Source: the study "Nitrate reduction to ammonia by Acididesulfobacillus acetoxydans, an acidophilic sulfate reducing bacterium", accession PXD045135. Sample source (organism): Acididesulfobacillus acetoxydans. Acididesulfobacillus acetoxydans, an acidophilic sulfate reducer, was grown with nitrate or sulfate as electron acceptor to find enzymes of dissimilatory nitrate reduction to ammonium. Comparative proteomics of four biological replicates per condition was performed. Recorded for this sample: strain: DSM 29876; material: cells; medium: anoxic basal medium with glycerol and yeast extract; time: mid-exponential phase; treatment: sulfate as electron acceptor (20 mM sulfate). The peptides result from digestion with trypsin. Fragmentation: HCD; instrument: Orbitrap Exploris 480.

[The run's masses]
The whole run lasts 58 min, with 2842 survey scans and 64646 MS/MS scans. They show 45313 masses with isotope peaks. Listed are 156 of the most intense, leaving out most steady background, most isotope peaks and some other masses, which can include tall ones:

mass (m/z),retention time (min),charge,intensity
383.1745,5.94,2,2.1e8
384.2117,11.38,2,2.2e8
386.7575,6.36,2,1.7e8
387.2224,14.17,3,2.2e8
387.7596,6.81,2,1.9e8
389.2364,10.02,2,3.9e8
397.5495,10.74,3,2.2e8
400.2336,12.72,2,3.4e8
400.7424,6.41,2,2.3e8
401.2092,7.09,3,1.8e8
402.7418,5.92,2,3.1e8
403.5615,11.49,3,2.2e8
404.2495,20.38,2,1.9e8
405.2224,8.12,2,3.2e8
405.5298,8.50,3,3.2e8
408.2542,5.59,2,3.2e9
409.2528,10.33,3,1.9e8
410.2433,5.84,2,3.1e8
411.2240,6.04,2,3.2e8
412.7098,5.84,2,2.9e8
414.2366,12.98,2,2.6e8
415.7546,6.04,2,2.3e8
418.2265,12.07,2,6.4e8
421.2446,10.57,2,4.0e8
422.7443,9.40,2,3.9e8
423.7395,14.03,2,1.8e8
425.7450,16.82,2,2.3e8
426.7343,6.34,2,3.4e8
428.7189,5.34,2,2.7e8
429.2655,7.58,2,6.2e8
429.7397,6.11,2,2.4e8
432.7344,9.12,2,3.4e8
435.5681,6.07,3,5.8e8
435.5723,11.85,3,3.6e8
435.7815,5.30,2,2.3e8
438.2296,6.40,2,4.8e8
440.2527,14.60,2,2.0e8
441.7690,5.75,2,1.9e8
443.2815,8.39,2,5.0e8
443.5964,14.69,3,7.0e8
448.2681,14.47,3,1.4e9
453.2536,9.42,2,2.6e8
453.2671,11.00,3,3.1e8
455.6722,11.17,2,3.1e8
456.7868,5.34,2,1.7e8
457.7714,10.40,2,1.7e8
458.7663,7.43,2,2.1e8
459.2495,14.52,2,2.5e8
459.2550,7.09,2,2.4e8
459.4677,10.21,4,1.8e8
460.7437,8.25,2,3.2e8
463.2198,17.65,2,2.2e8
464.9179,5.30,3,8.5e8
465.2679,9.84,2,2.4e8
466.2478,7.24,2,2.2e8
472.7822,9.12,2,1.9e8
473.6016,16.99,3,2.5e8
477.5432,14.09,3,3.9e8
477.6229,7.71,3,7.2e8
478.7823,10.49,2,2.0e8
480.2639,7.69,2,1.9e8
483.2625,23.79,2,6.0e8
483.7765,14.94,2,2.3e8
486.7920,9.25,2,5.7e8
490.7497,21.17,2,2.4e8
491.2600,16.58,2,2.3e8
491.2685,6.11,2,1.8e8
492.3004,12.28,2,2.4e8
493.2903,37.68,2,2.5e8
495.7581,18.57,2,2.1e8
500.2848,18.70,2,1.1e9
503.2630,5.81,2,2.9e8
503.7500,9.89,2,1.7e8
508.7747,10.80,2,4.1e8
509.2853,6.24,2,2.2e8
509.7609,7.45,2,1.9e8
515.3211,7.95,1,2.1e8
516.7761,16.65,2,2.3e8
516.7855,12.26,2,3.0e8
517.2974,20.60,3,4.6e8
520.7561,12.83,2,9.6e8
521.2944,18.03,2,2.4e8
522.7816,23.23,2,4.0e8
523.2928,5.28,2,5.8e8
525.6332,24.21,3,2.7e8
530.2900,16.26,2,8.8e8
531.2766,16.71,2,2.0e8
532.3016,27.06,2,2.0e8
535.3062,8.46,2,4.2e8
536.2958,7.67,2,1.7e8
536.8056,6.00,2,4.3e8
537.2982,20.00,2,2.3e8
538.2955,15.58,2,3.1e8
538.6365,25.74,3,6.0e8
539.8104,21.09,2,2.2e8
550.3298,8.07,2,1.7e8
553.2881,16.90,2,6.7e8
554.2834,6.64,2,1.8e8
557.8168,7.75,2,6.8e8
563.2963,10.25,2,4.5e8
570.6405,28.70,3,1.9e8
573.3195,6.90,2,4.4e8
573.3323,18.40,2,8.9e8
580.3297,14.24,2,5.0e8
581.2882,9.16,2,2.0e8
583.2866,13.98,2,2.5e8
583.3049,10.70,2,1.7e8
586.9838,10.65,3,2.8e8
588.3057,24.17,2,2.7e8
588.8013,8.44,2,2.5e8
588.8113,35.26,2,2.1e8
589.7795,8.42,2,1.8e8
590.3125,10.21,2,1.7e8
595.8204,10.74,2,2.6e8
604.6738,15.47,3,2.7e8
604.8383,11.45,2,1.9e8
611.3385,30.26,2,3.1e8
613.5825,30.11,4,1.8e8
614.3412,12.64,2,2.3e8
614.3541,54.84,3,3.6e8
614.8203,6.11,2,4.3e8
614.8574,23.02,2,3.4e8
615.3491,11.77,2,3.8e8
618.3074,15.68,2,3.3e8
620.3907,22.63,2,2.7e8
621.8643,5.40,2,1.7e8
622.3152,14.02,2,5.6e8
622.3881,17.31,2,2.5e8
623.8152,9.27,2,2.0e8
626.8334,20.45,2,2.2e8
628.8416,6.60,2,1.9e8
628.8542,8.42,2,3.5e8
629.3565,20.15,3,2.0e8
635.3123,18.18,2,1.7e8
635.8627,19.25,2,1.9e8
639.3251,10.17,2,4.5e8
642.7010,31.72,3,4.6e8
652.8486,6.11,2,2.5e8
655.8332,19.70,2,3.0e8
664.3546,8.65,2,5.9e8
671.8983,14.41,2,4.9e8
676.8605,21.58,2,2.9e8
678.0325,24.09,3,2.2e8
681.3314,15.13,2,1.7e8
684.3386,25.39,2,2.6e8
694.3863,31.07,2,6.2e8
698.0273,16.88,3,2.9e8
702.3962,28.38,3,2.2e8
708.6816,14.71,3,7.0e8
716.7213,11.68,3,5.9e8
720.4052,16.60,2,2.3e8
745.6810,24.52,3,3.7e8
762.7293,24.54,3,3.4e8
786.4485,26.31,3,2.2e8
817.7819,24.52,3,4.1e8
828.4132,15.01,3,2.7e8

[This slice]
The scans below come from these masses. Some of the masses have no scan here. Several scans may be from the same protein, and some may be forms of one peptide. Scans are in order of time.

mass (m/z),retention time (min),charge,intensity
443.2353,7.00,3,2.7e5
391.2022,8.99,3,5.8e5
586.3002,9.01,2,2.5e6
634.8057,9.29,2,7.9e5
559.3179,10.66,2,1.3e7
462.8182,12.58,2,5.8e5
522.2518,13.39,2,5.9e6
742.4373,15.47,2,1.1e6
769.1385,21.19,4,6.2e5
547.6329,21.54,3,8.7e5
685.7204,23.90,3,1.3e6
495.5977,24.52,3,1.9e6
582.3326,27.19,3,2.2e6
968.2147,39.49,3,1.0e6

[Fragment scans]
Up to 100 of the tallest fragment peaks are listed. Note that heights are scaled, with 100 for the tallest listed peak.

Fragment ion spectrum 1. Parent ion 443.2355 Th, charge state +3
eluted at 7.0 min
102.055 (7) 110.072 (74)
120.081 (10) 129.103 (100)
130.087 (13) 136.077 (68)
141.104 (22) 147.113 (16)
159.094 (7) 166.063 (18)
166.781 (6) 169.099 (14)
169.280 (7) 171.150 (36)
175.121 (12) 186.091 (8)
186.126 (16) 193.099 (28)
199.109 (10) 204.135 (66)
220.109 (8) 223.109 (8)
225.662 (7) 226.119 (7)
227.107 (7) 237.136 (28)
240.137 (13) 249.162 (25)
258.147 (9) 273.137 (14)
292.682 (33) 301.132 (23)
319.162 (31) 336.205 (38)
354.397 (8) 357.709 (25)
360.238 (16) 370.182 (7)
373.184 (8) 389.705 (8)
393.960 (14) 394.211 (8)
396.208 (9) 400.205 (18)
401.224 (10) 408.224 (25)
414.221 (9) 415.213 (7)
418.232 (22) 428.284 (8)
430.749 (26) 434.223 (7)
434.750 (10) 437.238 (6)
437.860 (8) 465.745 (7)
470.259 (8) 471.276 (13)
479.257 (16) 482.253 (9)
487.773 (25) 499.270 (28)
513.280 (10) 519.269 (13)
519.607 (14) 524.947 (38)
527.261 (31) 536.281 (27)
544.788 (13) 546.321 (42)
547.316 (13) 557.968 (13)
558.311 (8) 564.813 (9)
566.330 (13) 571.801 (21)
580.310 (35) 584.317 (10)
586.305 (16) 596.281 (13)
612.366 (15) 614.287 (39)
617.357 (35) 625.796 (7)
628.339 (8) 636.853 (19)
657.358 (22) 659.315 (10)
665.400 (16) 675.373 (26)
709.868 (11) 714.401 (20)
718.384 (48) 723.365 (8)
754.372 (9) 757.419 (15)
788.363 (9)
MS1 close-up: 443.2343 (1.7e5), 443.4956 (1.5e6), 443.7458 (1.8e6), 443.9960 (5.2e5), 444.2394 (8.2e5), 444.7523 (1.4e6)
Top hit: RESPGSPAWGRK
Reliability: 99%
Protein: Glycoside hydrolase superfamily (DEACI_1039, A0A8S0XAT9)
Fragment annotation:
129.103,y1-H2O
546.321,y4
614.287,b6
617.357,y5
527.261,b5
357.709,y6++
714.401,y6
147.113,y1
360.238,y3
586.305,y11++
130.087,y1-NH3
596.281,b6-H2O
401.224,y7++
373.184,b3
227.107,b4-NH3++
159.094,W immonium
102.055,E immonium
437.238,parent-H2O+++
Likely co-fragmented peptide: VVHYLANNGKEKVDGK (4+), giving y2 204.135, y3 319.162, b3 336.205, y4 418.232, b4 499.270, y6 675.373

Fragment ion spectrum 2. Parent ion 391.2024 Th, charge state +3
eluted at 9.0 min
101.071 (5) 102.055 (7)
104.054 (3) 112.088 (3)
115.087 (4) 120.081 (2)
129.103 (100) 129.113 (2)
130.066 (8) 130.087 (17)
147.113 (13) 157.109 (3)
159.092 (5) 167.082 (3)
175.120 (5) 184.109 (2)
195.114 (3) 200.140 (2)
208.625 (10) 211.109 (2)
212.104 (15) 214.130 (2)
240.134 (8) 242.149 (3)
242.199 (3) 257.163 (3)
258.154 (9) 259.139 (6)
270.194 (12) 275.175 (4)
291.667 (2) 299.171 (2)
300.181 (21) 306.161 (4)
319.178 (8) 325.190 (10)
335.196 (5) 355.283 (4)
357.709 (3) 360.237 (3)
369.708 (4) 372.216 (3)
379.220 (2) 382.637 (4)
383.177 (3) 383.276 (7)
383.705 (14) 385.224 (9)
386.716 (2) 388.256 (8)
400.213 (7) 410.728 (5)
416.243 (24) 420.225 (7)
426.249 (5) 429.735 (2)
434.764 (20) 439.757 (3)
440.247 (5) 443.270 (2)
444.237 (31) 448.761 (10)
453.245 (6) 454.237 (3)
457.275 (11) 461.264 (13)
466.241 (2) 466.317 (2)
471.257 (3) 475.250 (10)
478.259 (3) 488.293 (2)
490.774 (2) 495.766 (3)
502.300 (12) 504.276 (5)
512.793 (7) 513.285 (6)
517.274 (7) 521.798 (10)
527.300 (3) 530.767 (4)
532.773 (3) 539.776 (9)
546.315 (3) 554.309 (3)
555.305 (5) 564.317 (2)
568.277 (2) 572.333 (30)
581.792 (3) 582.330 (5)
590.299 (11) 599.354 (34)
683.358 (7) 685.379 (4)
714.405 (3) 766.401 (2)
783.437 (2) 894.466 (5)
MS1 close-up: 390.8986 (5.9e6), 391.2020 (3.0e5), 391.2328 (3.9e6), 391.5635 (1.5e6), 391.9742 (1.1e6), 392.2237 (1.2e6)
Relative to scan 1, this peptide measures about 156.10 Da lighter. Shared peaks include scan 1's y1, y3, y4, y6 and y6++.
Top hit: ESPGSPAWGRK
Reliability: 90%
Protein: Glycoside hydrolase superfamily (DEACI_1039, A0A8S0XAT9)
Fragment annotation:
129.103,y1-H2O
130.087,y1-NH3
147.113,y1
319.178,y9+++
102.055,a1
159.092,W immonium
357.709,y6++
478.259,y9++
546.315,y4
112.088,R-NH3 immonium
714.405,y6
360.237,y3
429.735,y8++
129.113,R immonium
783.437,y7-H2O
Likely co-fragmented peptide: RTWKPNLQK (3+), giving y3 388.256, b3 444.237, y4 502.300, b4 572.333, y5 599.354

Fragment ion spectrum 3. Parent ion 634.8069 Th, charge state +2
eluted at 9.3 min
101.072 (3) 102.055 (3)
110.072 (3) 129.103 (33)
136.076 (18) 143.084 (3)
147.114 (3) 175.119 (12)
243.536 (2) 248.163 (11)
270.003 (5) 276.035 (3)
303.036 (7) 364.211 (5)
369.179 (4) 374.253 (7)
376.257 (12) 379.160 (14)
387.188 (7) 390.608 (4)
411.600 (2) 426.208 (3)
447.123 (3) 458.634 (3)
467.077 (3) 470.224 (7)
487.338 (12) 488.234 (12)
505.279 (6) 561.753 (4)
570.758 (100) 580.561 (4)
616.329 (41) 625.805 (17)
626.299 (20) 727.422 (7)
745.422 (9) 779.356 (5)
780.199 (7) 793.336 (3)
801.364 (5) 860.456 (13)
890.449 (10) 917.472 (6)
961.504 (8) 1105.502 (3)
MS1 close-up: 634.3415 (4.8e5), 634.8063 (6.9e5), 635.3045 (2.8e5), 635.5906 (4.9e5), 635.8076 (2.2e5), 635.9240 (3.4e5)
Top hit: no reliable match

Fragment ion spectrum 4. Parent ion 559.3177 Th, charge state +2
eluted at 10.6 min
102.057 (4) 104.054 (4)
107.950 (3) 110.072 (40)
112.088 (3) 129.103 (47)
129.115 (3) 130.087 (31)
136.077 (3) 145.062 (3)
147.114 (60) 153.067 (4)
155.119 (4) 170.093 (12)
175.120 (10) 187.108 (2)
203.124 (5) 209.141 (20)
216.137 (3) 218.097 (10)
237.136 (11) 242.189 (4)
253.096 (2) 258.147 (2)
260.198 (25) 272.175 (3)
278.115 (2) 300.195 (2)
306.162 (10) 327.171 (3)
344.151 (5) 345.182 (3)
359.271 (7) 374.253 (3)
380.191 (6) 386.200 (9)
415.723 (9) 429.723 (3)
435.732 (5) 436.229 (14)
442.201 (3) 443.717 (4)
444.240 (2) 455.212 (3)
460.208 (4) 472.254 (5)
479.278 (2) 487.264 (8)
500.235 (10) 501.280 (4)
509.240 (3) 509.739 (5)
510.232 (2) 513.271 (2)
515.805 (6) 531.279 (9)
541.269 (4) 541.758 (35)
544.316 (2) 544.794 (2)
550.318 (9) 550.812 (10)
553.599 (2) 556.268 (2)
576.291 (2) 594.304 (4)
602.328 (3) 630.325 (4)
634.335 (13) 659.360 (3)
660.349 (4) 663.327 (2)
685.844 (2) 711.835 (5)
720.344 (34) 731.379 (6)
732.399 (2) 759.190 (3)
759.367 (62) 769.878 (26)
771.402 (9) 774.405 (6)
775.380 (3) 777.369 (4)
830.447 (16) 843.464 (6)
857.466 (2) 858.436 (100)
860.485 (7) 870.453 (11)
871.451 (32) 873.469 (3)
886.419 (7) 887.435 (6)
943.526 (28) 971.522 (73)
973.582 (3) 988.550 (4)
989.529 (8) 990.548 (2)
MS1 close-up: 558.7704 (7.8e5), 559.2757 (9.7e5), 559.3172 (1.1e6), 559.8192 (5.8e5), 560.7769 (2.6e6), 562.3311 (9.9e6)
Top hit: SGLSREEVLK
Reliability: 99%
Protein: Glycoside hydrolase superfamily (DEACI_1039, A0A8S0XAT9)
Fragment annotation:
858.436,b8
971.522,b9
759.367,b7
147.114,y1
129.103,y1-H2O
130.087,y1-NH3
943.526,a9
260.198,y2
830.447,a8
550.318,parent-H2O++
359.271,y3
860.485,y7
843.464,y7-NH3
731.379,a7
515.805,y9++
380.191,b7++
102.057,E immonium
242.189,y2-H2O
501.280,b5
630.325,b6
973.582,y8
145.062,b2
345.182,b4
602.328,a6
112.088,R-NH3 immonium
129.115,R immonium
429.723,b8++
327.171,b4-H2O
258.147,b3

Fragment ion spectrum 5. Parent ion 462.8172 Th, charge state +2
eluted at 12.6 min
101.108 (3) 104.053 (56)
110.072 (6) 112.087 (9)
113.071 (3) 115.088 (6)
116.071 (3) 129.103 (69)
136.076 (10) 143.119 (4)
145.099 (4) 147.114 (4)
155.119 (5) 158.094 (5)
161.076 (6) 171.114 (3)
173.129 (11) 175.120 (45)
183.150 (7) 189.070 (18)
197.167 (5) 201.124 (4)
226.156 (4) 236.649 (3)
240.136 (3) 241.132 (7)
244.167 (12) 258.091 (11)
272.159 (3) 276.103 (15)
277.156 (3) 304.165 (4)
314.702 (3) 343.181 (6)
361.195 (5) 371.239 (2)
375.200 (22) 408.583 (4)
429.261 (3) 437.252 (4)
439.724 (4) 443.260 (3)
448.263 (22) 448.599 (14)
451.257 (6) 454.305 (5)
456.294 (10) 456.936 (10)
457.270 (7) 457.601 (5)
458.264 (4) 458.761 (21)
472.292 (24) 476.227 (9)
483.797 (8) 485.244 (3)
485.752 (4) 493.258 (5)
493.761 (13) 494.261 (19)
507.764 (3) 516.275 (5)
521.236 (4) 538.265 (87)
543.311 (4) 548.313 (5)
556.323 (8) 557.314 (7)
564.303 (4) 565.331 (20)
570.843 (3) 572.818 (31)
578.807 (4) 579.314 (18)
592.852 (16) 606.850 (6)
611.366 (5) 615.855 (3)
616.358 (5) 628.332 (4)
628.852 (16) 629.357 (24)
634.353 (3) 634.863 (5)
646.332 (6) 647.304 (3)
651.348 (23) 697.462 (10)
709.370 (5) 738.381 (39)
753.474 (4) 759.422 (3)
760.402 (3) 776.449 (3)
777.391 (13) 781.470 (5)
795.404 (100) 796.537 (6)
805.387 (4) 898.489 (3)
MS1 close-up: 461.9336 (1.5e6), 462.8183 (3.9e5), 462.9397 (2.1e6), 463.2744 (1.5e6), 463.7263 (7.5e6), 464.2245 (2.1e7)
Top hit: no confident match

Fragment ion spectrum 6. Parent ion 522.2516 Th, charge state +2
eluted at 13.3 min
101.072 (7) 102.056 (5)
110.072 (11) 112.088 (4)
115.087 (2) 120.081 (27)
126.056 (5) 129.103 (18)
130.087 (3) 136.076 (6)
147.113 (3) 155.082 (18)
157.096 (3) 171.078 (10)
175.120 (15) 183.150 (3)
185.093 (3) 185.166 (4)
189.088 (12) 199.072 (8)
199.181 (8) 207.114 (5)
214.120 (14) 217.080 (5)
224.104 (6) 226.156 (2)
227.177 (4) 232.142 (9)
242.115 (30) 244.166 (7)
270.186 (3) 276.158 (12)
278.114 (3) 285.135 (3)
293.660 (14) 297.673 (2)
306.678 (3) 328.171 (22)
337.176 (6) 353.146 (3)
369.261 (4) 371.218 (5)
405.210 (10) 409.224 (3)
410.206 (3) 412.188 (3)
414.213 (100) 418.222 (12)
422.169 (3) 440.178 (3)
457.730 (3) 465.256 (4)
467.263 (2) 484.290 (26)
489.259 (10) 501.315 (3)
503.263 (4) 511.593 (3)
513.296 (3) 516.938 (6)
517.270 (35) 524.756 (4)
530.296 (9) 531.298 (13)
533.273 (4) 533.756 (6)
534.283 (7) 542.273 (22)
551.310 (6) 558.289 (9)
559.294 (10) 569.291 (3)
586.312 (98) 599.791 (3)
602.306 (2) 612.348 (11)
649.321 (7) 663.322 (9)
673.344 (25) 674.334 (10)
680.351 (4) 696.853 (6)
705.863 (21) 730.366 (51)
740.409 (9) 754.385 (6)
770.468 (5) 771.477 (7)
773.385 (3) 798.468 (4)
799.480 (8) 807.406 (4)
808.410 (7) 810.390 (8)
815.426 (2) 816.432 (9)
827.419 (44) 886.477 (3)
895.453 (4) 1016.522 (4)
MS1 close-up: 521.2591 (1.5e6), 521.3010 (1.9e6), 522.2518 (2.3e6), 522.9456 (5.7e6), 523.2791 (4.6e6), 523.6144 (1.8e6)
Relative to scan 2, this peptide measures about 128.10 Da lighter. Shifted by that mass, divided by the ion's charge: scan 2's y3 to 232.142 (y2 here), y4 to 418.222 (y3 here), y6 to 586.312 (y5 here), y6++ to 293.660 (y5++ here), y9++ to 414.213 (y8++ here).
Top hit: ESPGSPAWGR
Reliability: 99%
Protein: Glycoside hydrolase superfamily (DEACI_1039, A0A8S0XAT9)
Fragment annotation:
414.213,y8++
586.312,y5
730.366,y7
827.419,y8
242.115,internal-SPG
673.344,y6
328.171,y6-H2O++
155.082,internal-PG
175.120,y1
293.660,y5++
189.088,a2
418.222,y3
489.259,y4
405.210,y8-H2O++
232.142,y2
199.072,b2-H2O
810.390,y8-NH3
224.104,internal-SPG-H2O
337.176,y6++
217.080,b2
102.056,a1
112.088,R-NH3 immonium
185.093,internal-SP
353.146,b4-H2O
457.730,y9++
569.291,y5-NH3
440.178,b5-H2O
157.096,internal-SP-CO
410.206,internal-PGSPA
Likely co-fragmented peptide: RIVDQQFEYGRR (3+), giving b3 369.261, b4 484.290, y4 551.310, b5 612.348, y5 680.351, b6 740.409, b8 1016.522

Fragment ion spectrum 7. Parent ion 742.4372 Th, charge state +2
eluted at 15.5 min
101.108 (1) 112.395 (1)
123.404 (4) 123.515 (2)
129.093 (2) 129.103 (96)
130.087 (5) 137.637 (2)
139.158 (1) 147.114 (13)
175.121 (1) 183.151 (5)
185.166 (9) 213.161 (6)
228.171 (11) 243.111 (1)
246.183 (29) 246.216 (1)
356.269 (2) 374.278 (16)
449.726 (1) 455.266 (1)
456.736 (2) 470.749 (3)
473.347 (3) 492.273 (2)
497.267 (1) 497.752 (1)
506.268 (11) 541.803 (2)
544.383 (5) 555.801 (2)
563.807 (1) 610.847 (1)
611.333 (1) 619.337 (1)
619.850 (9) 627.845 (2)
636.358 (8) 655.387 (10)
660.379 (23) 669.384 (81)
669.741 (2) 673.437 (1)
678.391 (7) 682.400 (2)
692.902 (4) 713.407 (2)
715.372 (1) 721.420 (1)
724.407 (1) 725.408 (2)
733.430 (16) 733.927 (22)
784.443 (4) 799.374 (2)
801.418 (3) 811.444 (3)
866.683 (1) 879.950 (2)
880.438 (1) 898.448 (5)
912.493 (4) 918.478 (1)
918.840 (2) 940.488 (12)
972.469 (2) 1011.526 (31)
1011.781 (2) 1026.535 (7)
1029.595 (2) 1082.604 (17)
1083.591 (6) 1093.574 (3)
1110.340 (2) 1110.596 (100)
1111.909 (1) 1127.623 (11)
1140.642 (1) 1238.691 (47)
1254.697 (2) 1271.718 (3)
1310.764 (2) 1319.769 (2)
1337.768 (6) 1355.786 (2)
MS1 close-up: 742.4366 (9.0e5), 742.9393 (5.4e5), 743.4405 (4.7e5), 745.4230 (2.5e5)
Top hit: no peptide assigned

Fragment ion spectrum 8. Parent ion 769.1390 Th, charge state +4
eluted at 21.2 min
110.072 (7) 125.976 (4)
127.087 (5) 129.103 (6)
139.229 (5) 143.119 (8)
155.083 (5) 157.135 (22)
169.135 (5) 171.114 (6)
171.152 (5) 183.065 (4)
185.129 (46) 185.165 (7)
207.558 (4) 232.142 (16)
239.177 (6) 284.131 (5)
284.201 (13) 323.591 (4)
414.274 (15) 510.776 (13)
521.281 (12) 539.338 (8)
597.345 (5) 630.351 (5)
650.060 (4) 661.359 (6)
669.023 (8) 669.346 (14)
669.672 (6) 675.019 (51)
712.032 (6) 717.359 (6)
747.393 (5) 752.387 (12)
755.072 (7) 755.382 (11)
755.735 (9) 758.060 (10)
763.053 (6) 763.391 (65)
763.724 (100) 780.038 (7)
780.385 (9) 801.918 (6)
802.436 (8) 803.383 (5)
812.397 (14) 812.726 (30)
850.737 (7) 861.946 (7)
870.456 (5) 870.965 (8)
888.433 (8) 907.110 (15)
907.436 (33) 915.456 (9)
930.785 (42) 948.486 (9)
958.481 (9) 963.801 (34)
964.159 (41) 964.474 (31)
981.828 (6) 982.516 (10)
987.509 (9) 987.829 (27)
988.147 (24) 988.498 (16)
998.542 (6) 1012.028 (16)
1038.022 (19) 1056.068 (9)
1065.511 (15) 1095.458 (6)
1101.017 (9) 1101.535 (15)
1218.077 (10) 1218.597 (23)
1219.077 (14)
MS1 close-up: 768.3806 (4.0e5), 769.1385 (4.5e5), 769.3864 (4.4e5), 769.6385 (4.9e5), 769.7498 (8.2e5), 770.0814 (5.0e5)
Top hit: IAVAGLNPHAGEDGMFGDEDERHIKPAVK
Reliability: 90%
Protein: 4-hydroxythreonine-4-phosphate dehydrogenase (DEACI_3189, A0A8S0W5E1)
Fragment annotation:
185.129,b2
930.785,y26+++
963.801,y27+++
907.436,y25+++ isotope
812.726,y22+++ isotope
157.135,a2
1065.511,y19++
907.110,y25+++
414.274,y4
812.397,y22+++
284.201,b3
1218.077,y22++
1101.017,y20++
539.338,y9++
110.072,H immonium
780.038,y21+++
717.359,b15++
661.359,y11++
129.103,y1-H2O
747.393,y13++

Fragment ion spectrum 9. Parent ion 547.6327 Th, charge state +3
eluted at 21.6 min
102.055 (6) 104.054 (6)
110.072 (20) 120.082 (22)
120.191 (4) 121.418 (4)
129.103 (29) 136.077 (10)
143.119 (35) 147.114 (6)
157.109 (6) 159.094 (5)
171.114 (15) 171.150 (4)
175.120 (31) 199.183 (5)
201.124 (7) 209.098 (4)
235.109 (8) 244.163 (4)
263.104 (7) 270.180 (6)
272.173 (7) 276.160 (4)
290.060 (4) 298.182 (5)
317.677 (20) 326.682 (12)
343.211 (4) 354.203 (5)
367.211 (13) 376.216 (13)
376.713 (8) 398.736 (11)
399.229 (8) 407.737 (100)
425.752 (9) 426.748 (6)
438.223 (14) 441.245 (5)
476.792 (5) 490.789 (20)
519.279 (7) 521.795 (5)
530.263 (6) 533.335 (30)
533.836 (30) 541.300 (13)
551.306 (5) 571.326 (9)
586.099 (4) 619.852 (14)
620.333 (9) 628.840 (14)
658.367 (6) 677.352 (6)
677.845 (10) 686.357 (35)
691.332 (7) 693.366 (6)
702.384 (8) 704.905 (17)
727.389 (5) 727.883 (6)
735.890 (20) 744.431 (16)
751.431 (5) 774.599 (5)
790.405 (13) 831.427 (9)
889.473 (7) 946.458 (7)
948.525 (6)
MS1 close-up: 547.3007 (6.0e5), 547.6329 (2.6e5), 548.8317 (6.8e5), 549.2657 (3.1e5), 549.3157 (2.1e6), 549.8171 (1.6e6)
Top hit: GLVDDVIDPRETRR
Reliability: 99%
Protein: Acetyl-CoA carboxylase (DEACI_2480, A0A8S0WZ59)
Fragment annotation:
407.737,y6++
143.119,a2
686.357,y11++
175.120,y1
735.890,y12++
171.114,b2
628.840,y10++
398.736,y6-H2O++
677.845,y11-NH3++
571.326,y9++
620.333,y10-NH3++
399.229,y6-NH3++
157.109,y1-H2O
102.055,E immonium
677.352,y11-H2O++
270.180,b3
521.795,y8++
Likely co-fragmented peptide: RGSHITVVVGDKKED (3+), giving b4 438.223, y4 519.279, b5 551.306, y6 691.332

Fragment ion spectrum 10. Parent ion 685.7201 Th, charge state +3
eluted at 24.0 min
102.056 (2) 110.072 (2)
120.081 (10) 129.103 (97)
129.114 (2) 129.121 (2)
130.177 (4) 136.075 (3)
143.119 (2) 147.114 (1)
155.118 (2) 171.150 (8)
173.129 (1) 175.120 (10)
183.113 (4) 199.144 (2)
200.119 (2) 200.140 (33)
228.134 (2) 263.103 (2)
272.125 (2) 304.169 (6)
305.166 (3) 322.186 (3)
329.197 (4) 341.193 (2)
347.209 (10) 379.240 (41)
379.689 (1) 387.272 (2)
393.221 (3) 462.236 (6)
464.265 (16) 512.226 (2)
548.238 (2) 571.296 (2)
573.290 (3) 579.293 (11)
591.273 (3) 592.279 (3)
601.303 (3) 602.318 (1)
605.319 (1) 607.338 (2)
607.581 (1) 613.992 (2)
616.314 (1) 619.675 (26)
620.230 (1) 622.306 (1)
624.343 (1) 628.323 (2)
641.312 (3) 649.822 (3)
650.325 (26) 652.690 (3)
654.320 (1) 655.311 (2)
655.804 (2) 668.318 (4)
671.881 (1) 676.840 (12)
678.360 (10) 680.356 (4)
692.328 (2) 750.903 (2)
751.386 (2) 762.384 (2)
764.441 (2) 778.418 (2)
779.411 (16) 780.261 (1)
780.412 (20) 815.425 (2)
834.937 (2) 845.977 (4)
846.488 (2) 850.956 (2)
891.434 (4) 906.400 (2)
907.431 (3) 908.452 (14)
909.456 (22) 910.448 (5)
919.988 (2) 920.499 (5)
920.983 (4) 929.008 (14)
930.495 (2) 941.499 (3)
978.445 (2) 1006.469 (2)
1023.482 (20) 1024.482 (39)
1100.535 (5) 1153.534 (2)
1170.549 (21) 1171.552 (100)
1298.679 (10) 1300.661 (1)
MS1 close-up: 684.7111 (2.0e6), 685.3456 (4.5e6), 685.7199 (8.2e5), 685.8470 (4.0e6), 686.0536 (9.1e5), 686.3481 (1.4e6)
Top hit: VVPLEPTRQYDVRDVIR
Reliability: 85%
Protein: Acetyl-CoA carboxylase (DEACI_2480, A0A8S0WZ59)
Fragment annotation:
379.240,y6++
619.675,y15+++
929.008,y15++
175.120,y1
1298.679,b11
171.150,a2
920.499,y15-NH3++
136.075,Y immonium
834.937,b14++
199.144,b2
102.056,E immonium
750.903,y12-NH3++
815.425,y13-NH3++
129.114,R immonium
387.272,y3
Likely co-fragmented peptide: AKFDETVDAAFR (2+), giving b2 200.140, y2 322.186, b3 347.209, b4 462.236, y4 464.265, y5 579.293, y6 678.360, b6 692.328, y7 779.411, y8 908.452, y9 1023.482, y10 1170.549

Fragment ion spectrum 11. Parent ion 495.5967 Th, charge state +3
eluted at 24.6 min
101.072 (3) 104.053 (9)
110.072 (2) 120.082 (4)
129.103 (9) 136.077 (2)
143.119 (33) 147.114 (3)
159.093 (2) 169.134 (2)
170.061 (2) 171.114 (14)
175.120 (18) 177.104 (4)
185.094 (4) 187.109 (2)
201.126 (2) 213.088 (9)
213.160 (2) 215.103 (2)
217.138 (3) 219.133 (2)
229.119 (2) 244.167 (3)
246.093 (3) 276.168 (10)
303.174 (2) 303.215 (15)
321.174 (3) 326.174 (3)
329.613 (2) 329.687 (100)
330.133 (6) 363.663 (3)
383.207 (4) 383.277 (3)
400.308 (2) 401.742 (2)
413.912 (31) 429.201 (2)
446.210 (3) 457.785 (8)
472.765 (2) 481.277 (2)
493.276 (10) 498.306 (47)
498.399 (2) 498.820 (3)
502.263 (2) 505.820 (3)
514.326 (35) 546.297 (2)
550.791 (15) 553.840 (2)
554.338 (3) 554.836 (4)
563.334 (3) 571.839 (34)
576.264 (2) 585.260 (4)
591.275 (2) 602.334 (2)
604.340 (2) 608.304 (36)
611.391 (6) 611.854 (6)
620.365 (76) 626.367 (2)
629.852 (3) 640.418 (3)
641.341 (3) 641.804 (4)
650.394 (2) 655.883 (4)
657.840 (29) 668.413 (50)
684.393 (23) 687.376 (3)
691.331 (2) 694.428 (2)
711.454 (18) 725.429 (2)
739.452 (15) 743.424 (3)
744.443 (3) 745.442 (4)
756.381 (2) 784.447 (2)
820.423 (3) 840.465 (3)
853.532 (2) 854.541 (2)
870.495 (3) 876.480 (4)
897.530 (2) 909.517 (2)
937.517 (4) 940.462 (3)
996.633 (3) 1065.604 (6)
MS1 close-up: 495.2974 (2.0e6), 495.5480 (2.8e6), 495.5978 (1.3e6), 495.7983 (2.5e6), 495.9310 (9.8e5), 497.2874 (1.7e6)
Compared with scan 9, this peptide measures about 156.11 Da lighter. Recurring here: scan 9's b2 and y1. Moved by the same mass, divided by the ion's charge: that scan's y6++ to 329.687 (y5++ here), y9++ to 493.276 (y8++ here), y10++ to 550.791 (y9++ here), y11++ to 608.304 (y10++ here), y12++ to 657.840 (y11++ here).
Top hit: GLVDDVIDPRETR
Reliability: 99%
Protein: Acetyl-CoA carboxylase (DEACI_2480, A0A8S0WZ59)
Fragment annotation:
329.687,y5++
608.304,y10++
143.119,a2
657.840,y11++
175.120,y1
550.791,y9++
171.114,b2
276.168,y2
493.276,y8++
330.133,internal-VDD
383.207,internal-PRE
326.174,internal-IDP
641.341,y5-NH3
321.174,y5-NH3++
429.201,internal-VDDV
Likely co-fragmented peptide: RLLDLGAPDIIVRNEKR (4+), giving y2 303.215, b3 383.277, b4 498.306, b5 611.391, b6 668.413, b7 739.452

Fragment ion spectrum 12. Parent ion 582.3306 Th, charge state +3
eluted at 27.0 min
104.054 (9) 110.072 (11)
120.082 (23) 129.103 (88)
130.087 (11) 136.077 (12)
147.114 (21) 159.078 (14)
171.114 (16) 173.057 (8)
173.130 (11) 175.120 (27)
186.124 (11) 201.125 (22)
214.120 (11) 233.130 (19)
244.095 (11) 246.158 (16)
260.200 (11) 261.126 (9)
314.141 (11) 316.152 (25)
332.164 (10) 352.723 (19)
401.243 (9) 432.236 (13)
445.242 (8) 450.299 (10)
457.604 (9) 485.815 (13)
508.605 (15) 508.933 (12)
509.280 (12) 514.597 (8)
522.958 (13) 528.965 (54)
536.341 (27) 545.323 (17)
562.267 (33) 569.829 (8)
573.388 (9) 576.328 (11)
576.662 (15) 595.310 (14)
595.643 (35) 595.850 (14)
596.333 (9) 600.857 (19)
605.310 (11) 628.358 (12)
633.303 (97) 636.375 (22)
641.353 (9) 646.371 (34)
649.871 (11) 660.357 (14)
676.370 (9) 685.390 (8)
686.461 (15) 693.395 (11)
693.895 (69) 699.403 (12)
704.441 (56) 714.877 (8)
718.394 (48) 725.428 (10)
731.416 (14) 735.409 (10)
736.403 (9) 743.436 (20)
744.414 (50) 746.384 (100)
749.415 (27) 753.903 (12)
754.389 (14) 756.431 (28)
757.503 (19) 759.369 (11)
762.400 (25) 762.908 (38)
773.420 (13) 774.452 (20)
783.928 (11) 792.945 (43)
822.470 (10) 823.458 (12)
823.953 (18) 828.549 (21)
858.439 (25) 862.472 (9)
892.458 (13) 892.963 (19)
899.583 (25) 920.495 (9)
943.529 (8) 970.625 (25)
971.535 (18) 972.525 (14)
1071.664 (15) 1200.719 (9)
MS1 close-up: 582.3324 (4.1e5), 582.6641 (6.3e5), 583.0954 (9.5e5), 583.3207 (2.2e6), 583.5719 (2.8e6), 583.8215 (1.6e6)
Top hit: SGLSREEVLKTIWAR
Reliability: 90%
Protein: Glycoside hydrolase superfamily (DEACI_1039, A0A8S0XAT9)
Fragment annotation:
646.371,y5
175.120,y1
858.439,b8
545.323,y4
246.158,y2
576.662,parent-NH3+++
432.236,y3
628.358,y5-H2O
576.328,parent-H2O+++
759.369,b7
Likely co-fragmented peptide: RFEEALPTDAETAAAALKKAAR (4+), giving b4 562.267, y5 573.388, b5 633.303, b6 746.384, y8 828.549, y9 899.583, y10 970.625, y11 1071.664, y12 1200.719

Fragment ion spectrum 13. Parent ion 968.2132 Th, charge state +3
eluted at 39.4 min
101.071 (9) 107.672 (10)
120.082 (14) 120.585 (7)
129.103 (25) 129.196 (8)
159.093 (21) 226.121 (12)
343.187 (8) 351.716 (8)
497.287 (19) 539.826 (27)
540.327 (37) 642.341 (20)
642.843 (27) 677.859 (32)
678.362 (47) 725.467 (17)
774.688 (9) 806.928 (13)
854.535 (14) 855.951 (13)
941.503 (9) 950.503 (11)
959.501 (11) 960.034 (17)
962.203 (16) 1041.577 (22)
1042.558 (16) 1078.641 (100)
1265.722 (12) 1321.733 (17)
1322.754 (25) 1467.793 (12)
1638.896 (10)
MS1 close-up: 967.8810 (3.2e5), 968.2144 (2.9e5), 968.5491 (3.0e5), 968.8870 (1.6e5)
Top hit: no reliable match

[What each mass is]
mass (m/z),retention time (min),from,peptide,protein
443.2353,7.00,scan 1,RESPGSPAWGRK,Glycoside hydrolase superfamily (A0A8S0XAT9)
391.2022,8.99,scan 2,ESPGSPAWGRK,Glycoside hydrolase superfamily (A0A8S0XAT9)
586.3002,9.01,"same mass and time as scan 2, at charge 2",ESPGSPAWGRK,Glycoside hydrolase superfamily (A0A8S0XAT9)
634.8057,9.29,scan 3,not assigned,-
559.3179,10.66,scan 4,SGLSREEVLK,Glycoside hydrolase superfamily (A0A8S0XAT9)
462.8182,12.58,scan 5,not assigned,-
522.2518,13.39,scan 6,ESPGSPAWGR,Glycoside hydrolase superfamily (A0A8S0XAT9)
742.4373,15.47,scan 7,not assigned,-
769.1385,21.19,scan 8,IAVAGLNPHAGEDGMFGDEDERHIKPAVK,4-hydroxythreonine-4-phosphate dehydrogenase (A0A8S0W5E1)
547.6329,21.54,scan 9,GLVDDVIDPRETRR,Acetyl-CoA carboxylase (A0A8S0WZ59)
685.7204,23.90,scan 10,VVPLEPTRQYDVRDVIR,Acetyl-CoA carboxylase (A0A8S0WZ59)
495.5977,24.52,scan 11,GLVDDVIDPRETR,Acetyl-CoA carboxylase (A0A8S0WZ59)
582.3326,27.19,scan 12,SGLSREEVLKTIWAR,Glycoside hydrolase superfamily (A0A8S0XAT9)
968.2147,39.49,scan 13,not assigned,-

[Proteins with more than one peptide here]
- Scans 1, 2, 4, 6 and 12: 5 peptides of Glycoside hydrolase superfamily (DEACI_1039, A0A8S0XAT9). These scans cover residues 218-229 and 402-416 of its 591 residues.
- Scans 9, 10 and 11: 3 peptides of Acetyl-CoA carboxylase (DEACI_2480, A0A8S0WZ59). These scans cover residues 273-289 and 476-489 of its 515 residues.